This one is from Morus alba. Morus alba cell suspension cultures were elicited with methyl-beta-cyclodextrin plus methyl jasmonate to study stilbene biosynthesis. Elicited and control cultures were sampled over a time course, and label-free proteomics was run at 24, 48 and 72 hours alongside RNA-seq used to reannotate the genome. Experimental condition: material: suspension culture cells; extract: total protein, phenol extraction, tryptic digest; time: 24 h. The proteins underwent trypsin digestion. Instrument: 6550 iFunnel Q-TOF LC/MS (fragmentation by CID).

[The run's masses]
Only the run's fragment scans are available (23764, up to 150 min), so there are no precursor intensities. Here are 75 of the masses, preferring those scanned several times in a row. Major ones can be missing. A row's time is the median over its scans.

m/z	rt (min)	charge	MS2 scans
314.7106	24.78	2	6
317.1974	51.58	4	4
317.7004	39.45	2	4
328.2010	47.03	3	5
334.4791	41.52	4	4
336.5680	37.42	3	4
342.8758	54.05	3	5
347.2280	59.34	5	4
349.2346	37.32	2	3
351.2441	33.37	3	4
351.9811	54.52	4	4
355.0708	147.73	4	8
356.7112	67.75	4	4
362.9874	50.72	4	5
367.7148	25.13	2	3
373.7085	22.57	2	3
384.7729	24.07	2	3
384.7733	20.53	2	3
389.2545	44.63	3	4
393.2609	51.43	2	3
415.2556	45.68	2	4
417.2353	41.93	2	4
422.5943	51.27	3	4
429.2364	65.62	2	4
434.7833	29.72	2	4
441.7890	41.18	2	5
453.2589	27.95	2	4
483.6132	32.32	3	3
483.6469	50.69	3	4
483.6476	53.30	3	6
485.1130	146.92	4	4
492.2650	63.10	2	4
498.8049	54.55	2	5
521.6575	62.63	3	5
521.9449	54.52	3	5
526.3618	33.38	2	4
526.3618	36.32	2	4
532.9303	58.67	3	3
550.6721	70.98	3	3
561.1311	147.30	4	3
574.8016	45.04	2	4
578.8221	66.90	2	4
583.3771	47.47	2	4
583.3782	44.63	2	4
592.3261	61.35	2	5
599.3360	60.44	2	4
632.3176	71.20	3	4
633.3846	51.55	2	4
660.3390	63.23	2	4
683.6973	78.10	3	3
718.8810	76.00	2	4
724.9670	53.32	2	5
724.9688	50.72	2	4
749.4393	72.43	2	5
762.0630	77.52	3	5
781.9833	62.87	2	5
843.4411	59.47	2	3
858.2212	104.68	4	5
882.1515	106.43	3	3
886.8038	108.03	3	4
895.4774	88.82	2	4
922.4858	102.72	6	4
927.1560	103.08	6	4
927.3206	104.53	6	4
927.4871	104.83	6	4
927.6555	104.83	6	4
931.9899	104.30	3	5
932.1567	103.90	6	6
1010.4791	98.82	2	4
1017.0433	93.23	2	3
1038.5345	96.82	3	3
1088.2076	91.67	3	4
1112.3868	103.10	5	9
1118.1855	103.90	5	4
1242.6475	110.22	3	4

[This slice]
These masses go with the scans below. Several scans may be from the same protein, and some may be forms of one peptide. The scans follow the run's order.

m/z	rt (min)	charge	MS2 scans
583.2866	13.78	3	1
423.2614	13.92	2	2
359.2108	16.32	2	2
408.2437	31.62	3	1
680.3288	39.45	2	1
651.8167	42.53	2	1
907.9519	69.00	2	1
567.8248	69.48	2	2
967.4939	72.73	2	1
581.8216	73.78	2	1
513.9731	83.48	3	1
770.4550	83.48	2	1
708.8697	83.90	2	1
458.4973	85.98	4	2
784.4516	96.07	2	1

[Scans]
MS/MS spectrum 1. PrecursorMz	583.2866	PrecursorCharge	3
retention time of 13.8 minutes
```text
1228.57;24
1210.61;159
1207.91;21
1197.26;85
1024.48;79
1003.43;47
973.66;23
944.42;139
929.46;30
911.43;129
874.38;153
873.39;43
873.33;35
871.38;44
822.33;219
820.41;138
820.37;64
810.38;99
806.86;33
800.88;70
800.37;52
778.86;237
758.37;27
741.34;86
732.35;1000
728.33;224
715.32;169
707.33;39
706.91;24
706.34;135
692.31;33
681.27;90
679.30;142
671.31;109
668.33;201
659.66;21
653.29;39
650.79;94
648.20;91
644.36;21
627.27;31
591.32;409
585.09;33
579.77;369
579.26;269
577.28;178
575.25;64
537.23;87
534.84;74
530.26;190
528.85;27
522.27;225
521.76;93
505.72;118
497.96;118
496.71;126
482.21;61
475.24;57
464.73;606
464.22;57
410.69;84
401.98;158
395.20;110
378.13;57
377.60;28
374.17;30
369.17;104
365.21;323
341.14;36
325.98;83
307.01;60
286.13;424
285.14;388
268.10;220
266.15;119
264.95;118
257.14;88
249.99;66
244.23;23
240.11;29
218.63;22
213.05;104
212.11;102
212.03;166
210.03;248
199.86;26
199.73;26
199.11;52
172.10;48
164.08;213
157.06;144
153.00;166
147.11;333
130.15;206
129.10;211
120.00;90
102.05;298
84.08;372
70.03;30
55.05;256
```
Assignment: FHKEEEKNDPEFAK
Probability correct: 90%
From: Phosphoglycerate kinase (L484_003013, W9QWX1, Morus notabilis)
Peak annotations:
147.11: y1
365.21: y3
591.32: y5
706.34: y6
410.69: y7(2+)
732.35: y12(2+)
800.88: y13(2+)
285.14: b2
671.31: b5
800.37: b6
464.73: b7(2+)
521.76: b8(2+)
579.26: b9(2+)
692.31: b11(2+)
129.10: y1-18
530.26: y9-18(2+)
653.29: b5-18
911.43: b7-17
1024.48: b8-18
257.14: a2
577.28: precursor-18(3+)
374.17: int(PEF)
395.20: int(HKE)
84.08: imm. K-17
102.05: imm. E

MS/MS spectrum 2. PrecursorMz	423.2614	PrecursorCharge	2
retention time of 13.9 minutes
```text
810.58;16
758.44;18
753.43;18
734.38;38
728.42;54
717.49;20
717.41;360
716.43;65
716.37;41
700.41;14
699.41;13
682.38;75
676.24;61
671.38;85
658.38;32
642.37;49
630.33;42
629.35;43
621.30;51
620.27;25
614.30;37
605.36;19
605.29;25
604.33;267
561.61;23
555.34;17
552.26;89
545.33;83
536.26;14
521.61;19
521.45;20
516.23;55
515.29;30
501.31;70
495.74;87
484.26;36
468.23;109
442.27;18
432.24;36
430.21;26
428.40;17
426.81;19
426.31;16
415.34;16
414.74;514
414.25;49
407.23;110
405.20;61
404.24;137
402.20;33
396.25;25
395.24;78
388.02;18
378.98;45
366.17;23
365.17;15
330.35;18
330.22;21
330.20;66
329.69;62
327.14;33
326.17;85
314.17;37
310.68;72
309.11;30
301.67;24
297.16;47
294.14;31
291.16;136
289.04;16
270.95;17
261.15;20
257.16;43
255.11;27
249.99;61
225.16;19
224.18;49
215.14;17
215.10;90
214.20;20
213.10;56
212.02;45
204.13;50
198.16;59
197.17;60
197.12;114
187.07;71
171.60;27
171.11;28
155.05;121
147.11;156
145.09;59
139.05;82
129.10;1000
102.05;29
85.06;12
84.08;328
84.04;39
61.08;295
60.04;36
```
Assignment: KLAEISGK
Probability correct: 99%
From: Phosphoglycerate kinase (L484_003013, W9QWX1, Morus notabilis)
Peak annotations:
147.11: y1
204.13: y2
291.16: y3
404.24: y4
604.33: y6
717.41: y7
442.27: b4
642.37: b6
699.41: b7
129.10: y1-18
515.29: y5-18
224.18: b2-18
225.16: b2-17
682.38: b7-17
414.25: precursor-18(2+)
414.74: precursor-17(2+)
60.04: imm. S
84.08: imm. K-17

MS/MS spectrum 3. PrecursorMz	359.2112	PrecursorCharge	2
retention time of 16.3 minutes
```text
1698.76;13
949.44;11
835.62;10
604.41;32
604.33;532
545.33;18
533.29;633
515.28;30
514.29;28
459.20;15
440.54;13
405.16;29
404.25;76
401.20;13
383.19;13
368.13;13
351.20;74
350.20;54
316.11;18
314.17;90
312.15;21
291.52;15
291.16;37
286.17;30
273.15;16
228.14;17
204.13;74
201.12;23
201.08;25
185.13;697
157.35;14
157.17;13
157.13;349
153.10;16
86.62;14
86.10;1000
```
Against scan 2, the neutral mass is about 128.10 Da lighter. The peaks in common include that scan's y2, y3, y4 and y6. Moved by the same mass: that scan's b4 to 314.17 (b3 here).
Assignment: LAEISGK
Probability correct: 98%
From: Phosphoglycerate kinase (L484_003013, W9QWX1, Morus notabilis)
Peak annotations:
204.13: y2
291.16: y3
404.25: y4
533.29: y5
604.33: y6
185.13: b2
314.17: b3
514.29: b5
273.15: y3-18
515.28: y5-18
157.13: a2
286.17: a3
350.20: precursor-18(2+)
201.08: int(AE)
201.12: int(IS)
401.20: int(AEIS)
86.10: imm. L/I

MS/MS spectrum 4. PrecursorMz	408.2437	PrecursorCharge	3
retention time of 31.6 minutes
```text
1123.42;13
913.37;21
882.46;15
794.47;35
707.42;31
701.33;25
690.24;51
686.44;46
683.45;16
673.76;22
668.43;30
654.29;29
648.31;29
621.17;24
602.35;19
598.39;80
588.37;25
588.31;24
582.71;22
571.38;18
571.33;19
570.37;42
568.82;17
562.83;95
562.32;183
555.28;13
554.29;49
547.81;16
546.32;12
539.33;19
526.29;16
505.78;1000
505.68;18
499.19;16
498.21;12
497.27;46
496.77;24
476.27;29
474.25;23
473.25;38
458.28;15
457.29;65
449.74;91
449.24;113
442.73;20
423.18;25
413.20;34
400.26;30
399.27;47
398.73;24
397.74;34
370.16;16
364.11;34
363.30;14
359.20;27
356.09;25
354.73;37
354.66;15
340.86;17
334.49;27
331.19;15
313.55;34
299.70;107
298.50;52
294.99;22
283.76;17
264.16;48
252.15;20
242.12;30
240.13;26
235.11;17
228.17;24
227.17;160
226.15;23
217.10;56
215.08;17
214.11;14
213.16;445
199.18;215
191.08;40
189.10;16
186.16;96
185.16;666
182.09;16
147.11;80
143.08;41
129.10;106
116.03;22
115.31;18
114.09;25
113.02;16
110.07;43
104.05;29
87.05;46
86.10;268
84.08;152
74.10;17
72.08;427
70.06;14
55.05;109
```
Assignment: VILCSHLGRPK
Probability correct: 99%
From: Phosphoglycerate kinase (L484_003013, W9QWX1, Morus notabilis)
Peak annotations:
147.11: y1
400.26: y3
457.29: y4
570.37: y5
707.42: y6
794.47: y7
397.74: y7(2+)
449.24: y8(2+)
505.78: y9(2+)
562.32: y10(2+)
213.16: b2
129.10: y1-18
226.15: y2-18
496.77: y9-18(2+)
497.27: y9-17(2+)
185.16: a2
199.18: int(IL-28)
217.10: int(LC)
227.17: int(IL)
70.06: imm. P
72.08: imm. V
84.08: imm. K-17
86.10: imm. L/I
110.07: imm. H

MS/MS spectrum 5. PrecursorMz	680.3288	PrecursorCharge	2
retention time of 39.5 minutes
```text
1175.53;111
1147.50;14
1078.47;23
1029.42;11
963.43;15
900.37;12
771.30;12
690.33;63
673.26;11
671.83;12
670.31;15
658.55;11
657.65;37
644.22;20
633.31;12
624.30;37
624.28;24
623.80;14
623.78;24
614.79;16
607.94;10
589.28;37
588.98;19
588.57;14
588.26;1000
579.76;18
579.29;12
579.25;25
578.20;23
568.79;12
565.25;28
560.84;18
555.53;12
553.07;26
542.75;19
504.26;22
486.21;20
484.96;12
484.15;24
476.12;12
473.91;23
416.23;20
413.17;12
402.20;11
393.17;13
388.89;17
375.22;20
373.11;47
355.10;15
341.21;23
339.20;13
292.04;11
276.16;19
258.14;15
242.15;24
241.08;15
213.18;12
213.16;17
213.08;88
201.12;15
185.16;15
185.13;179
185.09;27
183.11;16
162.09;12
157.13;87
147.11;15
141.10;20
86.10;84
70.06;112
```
Assignment: IAPDC[Carbamidomethyl]IGEEVEK
Probability correct: 99%
From: Phosphoglycerate kinase (L484_003013, W9QWX1, Morus notabilis)
Peak annotations:
147.11: y1
276.16: y2
375.22: y3
504.26: y4
633.31: y5
690.33: y6
963.43: y8
1078.47: y9
1175.53: y10
588.26: y10(2+)
623.78: y11(2+)
185.13: b2
258.14: y2-18
579.76: y10-17(2+)
157.13: a2
70.06: imm. P
86.10: imm. L/I

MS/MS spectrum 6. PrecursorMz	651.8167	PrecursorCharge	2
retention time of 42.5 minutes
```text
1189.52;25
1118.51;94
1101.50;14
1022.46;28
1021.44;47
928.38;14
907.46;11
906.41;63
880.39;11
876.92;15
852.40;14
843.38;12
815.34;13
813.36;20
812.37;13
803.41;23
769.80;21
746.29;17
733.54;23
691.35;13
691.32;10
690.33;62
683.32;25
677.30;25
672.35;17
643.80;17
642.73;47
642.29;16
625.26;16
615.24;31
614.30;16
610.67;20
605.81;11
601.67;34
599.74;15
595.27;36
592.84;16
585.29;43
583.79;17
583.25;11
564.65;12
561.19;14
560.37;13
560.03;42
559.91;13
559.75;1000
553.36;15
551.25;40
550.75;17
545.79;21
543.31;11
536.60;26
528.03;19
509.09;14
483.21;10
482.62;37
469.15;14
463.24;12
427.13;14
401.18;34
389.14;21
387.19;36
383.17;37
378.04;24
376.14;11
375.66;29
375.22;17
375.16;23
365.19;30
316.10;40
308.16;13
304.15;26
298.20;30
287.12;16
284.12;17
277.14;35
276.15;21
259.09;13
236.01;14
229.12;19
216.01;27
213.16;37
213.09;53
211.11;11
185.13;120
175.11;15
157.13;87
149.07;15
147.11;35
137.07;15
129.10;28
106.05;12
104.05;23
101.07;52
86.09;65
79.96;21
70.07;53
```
Compared with scan 5, the neutral mass is about 57.02 Da lighter. The peaks in common include scan 5's b2, y1, y2, y3 and y6. Shifted by that mass, divided by the ion's charge: that scan's y8 to 906.41, y9 to 1021.44, y10 to 1118.51, y10(2+) to 559.75, y11(2+) to 595.27.
Assignment: IAPDCIGEEVEK
Probability correct: 99%
From: Phosphoglycerate kinase (L484_003013, W9QWX1, Morus notabilis)
Peak annotations:
147.11: y1
276.15: y2
375.22: y3
690.33: y6
803.41: y7
906.41: y8
1021.44: y9
1118.51: y10
559.75: y10(2+)
1189.52: y11
595.27: y11(2+)
185.13: b2
550.75: y10-18(2+)
551.25: y10-17(2+)
157.13: a2
211.11: int(EV-18)
213.09: int(PD)
229.12: int(EV)
259.09: int(EE)
389.14: int(DCIG)
615.24: int(PDCIGE)
70.07: imm. P

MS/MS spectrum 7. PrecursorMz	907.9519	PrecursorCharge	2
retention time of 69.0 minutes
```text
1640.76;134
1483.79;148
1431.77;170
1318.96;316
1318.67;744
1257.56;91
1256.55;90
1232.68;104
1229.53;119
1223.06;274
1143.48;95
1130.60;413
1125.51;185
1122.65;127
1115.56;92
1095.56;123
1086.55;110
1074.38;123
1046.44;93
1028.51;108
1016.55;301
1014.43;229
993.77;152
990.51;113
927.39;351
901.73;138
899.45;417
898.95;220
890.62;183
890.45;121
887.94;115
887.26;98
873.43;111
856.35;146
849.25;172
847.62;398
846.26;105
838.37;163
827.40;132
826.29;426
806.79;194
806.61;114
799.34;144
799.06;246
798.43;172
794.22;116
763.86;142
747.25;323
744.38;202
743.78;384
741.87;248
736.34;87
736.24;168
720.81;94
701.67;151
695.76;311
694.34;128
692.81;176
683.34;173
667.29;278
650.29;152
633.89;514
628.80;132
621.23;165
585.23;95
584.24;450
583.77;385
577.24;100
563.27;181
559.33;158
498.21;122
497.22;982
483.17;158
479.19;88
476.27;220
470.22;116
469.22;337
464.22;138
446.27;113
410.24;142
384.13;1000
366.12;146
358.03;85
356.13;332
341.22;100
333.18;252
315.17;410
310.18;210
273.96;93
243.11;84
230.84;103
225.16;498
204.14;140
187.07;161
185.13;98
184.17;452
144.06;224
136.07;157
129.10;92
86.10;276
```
Assignment: MS[Formyl]HISTGGGASLELLEGK
Probability correct: 40%
Next best: [Formyl]-MSHISTGGGASLELLEGK, probability 40%; another sequence or form, probability 20%
Localization is not certain.
From: Phosphoglycerate kinase (L484_003013, W9QWX1, Morus notabilis)
Peak annotations for the first candidate:
204.14: y2
333.18: y3
1016.55: y10
1130.60: y12
1318.67: y14
1431.77: y15
384.13: b3
497.22: b4
584.24: b5
799.34: b8
856.35: b9
927.39: b10
1014.43: b11
1256.55: b13
741.87: b15(2+)
129.10: y1-18
315.17: y3-18
667.29: b6-18
356.13: a3
469.22: a4
898.95: precursor-18(2+)
899.45: precursor-17(2+)
243.11: int(GGGA)
86.10: imm. L/I
1257.56: b13+i

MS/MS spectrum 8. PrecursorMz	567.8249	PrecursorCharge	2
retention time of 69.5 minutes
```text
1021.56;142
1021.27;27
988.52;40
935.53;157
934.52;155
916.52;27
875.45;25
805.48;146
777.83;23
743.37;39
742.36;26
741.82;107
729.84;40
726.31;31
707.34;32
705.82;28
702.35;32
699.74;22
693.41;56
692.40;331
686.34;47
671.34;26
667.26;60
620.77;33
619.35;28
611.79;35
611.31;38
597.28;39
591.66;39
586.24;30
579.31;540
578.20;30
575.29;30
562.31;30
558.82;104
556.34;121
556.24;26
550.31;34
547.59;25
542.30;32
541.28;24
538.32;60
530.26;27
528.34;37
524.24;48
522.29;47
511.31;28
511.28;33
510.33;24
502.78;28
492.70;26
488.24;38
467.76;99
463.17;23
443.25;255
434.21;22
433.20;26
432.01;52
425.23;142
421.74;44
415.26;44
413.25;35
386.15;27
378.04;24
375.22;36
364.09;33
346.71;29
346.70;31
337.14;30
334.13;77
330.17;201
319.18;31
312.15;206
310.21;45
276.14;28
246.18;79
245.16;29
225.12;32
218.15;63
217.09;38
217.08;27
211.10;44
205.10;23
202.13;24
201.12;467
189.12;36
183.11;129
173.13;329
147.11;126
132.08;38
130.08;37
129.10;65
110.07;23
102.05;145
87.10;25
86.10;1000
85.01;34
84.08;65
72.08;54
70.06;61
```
Assignment: LSELLGFEVK
Probability correct: 99%
From: Phosphoglycerate kinase (L484_003013, W9QWX1, Morus notabilis)
Peak annotations:
147.11: y1
246.18: y2
375.22: y3
522.29: y4
579.31: y5
692.40: y6
346.70: y6(2+)
805.48: y7
934.52: y8
467.76: y8(2+)
1021.56: y9
511.28: y9(2+)
201.12: b2
330.17: b3
443.25: b4
556.34: b5
988.52: b9
129.10: y1-18
130.08: y1-17
916.52: y8-18
183.11: b2-18
312.15: b3-18
425.23: b4-18
538.32: b5-18
173.13: a2
528.34: a5
558.82: precursor-18(2+)
205.10: int(GF)
217.08: int(SE)
72.08: imm. V
84.08: imm. K-17
86.10: imm. L/I
102.05: imm. E
935.53: y8+i

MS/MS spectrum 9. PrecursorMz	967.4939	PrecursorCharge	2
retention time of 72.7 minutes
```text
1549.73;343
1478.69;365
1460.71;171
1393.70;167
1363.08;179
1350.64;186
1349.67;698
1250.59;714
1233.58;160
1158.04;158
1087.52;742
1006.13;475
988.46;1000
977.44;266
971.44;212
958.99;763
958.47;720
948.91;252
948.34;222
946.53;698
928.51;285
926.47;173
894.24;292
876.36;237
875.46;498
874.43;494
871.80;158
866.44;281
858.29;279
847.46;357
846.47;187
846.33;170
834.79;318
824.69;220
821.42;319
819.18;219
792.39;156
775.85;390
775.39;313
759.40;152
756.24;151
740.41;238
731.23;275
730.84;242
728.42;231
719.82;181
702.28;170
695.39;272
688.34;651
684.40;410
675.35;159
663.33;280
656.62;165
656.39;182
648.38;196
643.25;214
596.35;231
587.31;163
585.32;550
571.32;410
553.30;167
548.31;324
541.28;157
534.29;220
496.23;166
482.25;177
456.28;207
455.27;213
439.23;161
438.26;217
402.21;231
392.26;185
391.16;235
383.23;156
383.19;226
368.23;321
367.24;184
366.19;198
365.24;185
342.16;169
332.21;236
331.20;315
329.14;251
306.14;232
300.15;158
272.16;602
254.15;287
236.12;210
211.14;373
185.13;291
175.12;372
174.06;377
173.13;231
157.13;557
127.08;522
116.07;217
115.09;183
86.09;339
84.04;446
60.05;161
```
Assignment: LASLAEVYVNDAFGTAHR
Probability correct: 85%
Next best: LASLADLYVNDAFGTAHR, probability 10%
The evidence is split between these peptides.
From: Phosphoglycerate kinase (L484_003013, W9QWX1, Morus notabilis)
Peak annotations for the first candidate:
175.12: y1
541.28: y5
688.34: y6
759.40: y7
874.43: y8
988.46: y9
1087.52: y10
1250.59: y11
1349.67: y12
1478.69: y13
1549.73: y14
185.13: b2
272.16: b3
456.28: b5
585.32: b6
684.40: b7
847.46: b8
946.53: b9
1393.70: b13
366.19: y3-17
971.44: y9-17
1233.58: y11-17
1460.71: y13-18
730.84: y13-18(2+)
866.44: y16-18(2+)
254.15: b3-18
367.24: b4-18
438.26: b5-18
928.51: b9-18
157.13: a2
958.47: precursor-18(2+)
958.99: precursor-17(2+)
329.14: int(VND)
86.09: imm. L/I

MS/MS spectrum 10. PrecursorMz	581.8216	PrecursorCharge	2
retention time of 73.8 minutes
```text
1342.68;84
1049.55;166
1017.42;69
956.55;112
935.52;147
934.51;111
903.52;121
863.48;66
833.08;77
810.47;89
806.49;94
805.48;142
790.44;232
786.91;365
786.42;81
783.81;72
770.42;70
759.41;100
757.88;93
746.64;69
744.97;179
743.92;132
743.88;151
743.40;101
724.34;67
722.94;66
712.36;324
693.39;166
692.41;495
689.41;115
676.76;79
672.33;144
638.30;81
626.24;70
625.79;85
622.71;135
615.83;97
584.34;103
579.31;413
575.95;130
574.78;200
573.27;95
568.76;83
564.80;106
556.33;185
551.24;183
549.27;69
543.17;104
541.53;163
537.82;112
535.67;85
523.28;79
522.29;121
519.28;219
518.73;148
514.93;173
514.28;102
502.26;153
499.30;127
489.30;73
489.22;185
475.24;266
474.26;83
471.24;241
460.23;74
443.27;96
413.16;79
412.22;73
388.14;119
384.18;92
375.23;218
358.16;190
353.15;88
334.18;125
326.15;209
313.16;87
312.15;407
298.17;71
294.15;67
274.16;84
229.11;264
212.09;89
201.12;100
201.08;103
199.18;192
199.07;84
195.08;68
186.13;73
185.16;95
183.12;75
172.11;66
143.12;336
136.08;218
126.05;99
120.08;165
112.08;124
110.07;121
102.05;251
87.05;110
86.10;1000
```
Compared with scan 8, the neutral mass is about 27.99 Da heavier. Shared peaks include scan 8's y3, y4, y5, y6, y7 and y8. Shifted by that mass: scan 8's b2 to 229.11, b3 to 358.16, b4 to 471.24, b5 to 584.34, y9 to 1049.55.
Assignment: LS[Formyl]ELLGFEVK
Probability correct: 60%
Next best: [Formyl]-LSELLGFEVK, probability 30%
Localization is not certain.
From: Phosphoglycerate kinase (L484_003013, W9QWX1, Morus notabilis)
Peak annotations for the first candidate:
375.23: y3
522.29: y4
579.31: y5
692.41: y6
805.48: y7
934.51: y8
1049.55: y9
229.11: b2
358.16: b3
471.24: b4
584.34: b5
770.42: b7-18
201.12: a2
556.33: a5
86.10: imm. L/I
102.05: imm. E
120.08: imm. F

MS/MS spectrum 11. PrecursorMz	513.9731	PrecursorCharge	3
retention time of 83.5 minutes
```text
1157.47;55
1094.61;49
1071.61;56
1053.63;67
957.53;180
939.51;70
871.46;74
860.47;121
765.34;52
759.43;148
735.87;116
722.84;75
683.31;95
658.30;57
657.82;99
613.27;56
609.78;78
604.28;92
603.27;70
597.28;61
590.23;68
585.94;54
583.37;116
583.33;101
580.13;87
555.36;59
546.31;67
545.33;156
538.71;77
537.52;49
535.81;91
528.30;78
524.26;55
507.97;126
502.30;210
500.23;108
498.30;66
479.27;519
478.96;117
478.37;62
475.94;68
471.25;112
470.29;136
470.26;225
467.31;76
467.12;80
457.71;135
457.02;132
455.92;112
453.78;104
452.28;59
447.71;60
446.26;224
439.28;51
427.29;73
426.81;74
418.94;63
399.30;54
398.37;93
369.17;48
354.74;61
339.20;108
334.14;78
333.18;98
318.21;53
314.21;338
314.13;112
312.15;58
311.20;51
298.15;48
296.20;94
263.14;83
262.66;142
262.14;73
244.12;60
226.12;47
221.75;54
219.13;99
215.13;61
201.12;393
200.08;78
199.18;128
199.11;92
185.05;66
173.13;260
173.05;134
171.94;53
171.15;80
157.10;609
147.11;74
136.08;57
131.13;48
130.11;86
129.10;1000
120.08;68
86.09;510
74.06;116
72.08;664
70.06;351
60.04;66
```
Assignment: GVSILLPTDVVIADK
Probability correct: 99%
From: Phosphoglycerate kinase (L484_003013, W9QWX1, Morus notabilis)
Peak annotations:
147.11: y1
262.14: y2
333.18: y3
446.26: y4
545.33: y5
759.43: y7
860.47: y8
957.53: y9
479.27: y9(2+)
535.81: y10(2+)
157.10: b2
470.29: b5
583.37: b6
528.30: y5-17
939.51: y9-18
470.26: y9-18(2+)
226.12: b3-18
339.20: b4-18
452.28: b5-18
129.10: a2
507.97: precursor-18(3+)
173.13: int(SI-28)
199.11: int(PT)
201.12: int(SI)
296.20: int(SIL-18)
314.13: int(PTD)
314.21: int(SIL)
427.29: int(SILL)
70.06: imm. P
72.08: imm. V
86.09: imm. L/I

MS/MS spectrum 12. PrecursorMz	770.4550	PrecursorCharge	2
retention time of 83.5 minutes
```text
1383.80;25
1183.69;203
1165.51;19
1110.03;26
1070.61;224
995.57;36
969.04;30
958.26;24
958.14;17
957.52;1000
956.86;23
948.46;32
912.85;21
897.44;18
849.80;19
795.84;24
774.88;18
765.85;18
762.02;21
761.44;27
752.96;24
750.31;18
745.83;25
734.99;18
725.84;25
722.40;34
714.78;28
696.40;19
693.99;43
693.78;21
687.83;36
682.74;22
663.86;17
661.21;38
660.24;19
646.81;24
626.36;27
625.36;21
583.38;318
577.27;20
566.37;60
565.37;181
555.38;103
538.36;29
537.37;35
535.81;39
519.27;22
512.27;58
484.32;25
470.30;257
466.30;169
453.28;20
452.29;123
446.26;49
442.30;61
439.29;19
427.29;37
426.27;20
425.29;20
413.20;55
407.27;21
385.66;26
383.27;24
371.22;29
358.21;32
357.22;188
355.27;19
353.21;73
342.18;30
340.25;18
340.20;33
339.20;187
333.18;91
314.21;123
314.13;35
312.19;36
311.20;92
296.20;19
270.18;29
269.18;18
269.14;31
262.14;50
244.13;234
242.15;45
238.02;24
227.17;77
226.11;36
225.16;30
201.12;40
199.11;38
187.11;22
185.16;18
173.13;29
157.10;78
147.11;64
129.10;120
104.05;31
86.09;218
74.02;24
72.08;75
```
The same neutral mass as scan 11, in a different charge state and at about the same time. The peaks in common include scan 11's b5, b6, y1, y2, y3, y4, y9 and y10(2+).
Assignment: GVSILLPTDVVIADK
Probability correct: 99%
From: Phosphoglycerate kinase (L484_003013, W9QWX1, Morus notabilis)
Peak annotations:
147.11: y1
262.14: y2
333.18: y3
446.26: y4
957.52: y9
1070.61: y10
535.81: y10(2+)
1183.69: y11
1383.80: y13
157.10: b2
244.13: b3
357.22: b4
470.30: b5
583.38: b6
995.57: b10
371.22: y7-18(2+)
339.20: b4-18
452.29: b5-18
565.37: b6-18
129.10: a2
442.30: a5
555.38: a6
761.44: precursor-18(2+)
187.11: int(VS)
199.11: int(PT)
227.17: int(IL)
296.20: int(SIL-18)
314.13: int(PTD)
314.21: int(SIL)
413.20: int(PTDV)
427.29: int(SILL)
512.27: int(PTDVV)
72.08: imm. V
86.09: imm. L/I

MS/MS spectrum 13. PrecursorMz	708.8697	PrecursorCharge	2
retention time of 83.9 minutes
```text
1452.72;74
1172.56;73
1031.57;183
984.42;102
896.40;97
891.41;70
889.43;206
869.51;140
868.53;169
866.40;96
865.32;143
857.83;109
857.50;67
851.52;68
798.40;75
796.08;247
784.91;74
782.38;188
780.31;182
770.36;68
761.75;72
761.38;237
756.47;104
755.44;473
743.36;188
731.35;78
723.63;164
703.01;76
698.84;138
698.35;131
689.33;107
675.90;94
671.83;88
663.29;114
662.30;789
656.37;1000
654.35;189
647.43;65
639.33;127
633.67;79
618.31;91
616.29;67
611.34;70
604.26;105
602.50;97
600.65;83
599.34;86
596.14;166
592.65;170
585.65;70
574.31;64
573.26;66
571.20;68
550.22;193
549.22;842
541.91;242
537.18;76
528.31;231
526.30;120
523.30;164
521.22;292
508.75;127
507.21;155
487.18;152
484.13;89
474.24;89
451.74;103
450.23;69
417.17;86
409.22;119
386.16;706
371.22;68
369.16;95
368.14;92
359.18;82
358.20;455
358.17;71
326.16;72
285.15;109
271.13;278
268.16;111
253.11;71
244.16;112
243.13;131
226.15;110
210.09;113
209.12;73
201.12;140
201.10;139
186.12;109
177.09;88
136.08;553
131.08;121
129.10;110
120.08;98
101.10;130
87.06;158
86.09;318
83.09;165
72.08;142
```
Assignment: [Formyl]-ELDYLVGAVANPK
Probability correct: 90%
From: Phosphoglycerate kinase (L484_003013, W9QWX1, Morus notabilis)
Peak annotations:
244.16: y2
358.20: y3
528.31: y5
599.34: y6
656.37: y7
755.44: y8
868.53: y9
1031.57: y10
271.13: b2
386.16: b3
549.22: b4
662.30: b5
761.38: b6
889.43: b8
253.11: b2-18
368.14: b3-18
743.36: b6-18
243.13: a2
521.22: a4
72.08: imm. V
86.09: imm. L/I
87.06: imm. N
136.08: imm. Y

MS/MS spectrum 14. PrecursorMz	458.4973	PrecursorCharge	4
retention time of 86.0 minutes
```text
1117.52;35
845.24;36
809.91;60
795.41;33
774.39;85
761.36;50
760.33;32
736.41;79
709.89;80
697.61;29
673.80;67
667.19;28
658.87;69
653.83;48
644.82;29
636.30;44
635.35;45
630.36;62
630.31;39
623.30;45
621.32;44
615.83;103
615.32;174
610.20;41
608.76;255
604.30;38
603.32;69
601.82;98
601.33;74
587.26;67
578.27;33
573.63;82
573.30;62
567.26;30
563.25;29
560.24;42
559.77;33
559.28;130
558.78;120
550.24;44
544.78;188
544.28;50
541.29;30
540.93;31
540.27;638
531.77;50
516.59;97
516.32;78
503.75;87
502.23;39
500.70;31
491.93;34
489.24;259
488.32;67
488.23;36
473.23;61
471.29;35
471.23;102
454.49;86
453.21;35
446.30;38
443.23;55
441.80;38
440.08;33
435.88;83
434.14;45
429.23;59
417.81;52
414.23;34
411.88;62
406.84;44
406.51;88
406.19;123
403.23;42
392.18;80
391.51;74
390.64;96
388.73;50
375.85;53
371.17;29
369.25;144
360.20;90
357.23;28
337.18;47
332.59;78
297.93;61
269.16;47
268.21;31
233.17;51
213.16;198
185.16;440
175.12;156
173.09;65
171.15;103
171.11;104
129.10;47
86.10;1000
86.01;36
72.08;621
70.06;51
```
Assignment: no confident match

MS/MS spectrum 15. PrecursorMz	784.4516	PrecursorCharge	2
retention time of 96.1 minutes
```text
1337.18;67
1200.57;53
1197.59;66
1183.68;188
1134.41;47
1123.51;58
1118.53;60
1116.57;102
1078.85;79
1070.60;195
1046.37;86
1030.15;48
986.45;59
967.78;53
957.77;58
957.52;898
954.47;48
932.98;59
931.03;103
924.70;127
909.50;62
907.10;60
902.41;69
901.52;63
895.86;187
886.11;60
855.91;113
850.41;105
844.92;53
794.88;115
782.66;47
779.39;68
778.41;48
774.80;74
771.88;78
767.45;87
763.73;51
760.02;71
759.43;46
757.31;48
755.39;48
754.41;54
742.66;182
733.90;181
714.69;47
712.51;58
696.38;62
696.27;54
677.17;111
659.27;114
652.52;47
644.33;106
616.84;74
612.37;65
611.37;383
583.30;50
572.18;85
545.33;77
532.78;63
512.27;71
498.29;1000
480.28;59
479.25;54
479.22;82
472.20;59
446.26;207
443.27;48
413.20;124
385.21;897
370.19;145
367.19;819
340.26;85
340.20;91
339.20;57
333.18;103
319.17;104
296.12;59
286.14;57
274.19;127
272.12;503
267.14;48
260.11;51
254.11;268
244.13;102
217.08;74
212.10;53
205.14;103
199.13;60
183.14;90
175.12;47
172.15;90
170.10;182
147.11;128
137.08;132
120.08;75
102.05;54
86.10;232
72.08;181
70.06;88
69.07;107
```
Compared with scan 11, the neutral mass is about 27.99 Da heavier. Recurring here: scan 11's y1, y3, y4, y5, y7 and y9. Moved by the same mass: that scan's b5 to 498.29, b6 to 611.37.
Assignment: [Formyl]-GVSILLPTDVVIADK
Probability correct: 85%
Next best: another sequence or form, probability 15%
From: Phosphoglycerate kinase (L484_003013, W9QWX1, Morus notabilis)
Peak annotations:
147.11: y1
333.18: y3
446.26: y4
545.33: y5
759.43: y7
957.52: y9
1070.60: y10
1183.68: y11
272.12: b3
385.21: b4
498.29: b5
611.37: b6
254.11: b3-18
367.19: b4-18
480.28: b5-18
217.08: int(TD)
340.26: int(ILL)
413.20: int(PTDV)
512.27: int(PTDVV)
70.06: imm. P
72.08: imm. V
86.10: imm. L/I

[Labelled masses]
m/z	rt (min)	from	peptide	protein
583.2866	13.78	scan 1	FHKEEEKNDPEFAK	Phosphoglycerate kinase (W9QWX1)
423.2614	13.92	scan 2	KLAEISGK	Phosphoglycerate kinase (W9QWX1)
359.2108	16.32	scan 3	LAEISGK	Phosphoglycerate kinase (W9QWX1)
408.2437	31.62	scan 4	VILCSHLGRPK	Phosphoglycerate kinase (W9QWX1)
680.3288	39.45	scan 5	IAPDC[Carbamidomethyl]IGEEVEK	Phosphoglycerate kinase (W9QWX1)
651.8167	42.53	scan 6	IAPDCIGEEVEK	Phosphoglycerate kinase (W9QWX1)
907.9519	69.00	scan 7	MS[Formyl]HISTGGGASLELLEGK (site uncertain)	Phosphoglycerate kinase (W9QWX1)
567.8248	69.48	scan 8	LSELLGFEVK	Phosphoglycerate kinase (W9QWX1)
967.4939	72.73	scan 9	LASLAEVYVNDAFGTAHR	Phosphoglycerate kinase (W9QWX1)
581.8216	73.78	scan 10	LS[Formyl]ELLGFEVK (site uncertain)	Phosphoglycerate kinase (W9QWX1)
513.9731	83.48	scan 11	GVSILLPTDVVIADK	Phosphoglycerate kinase (W9QWX1)
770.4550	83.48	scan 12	GVSILLPTDVVIADK	Phosphoglycerate kinase (W9QWX1)
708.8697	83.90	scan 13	[Formyl]-ELDYLVGAVANPK	Phosphoglycerate kinase (W9QWX1)
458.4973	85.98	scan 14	unknown	-
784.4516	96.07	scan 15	[Formyl]-GVSILLPTDVVIADK	Phosphoglycerate kinase (W9QWX1)

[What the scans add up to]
- Scans 1, 2, 3, 4, 5, 6, 7, 8, 9, 10, 11, 12, 13 and 15: 10 peptides of Phosphoglycerate kinase (L484_003013, W9QWX1, Morus notabilis). These scans cover residues 59-69, 84-105, 123-136, 138-155, 179-191, 262-276, 342-349 and 373-390 of its 401 residues.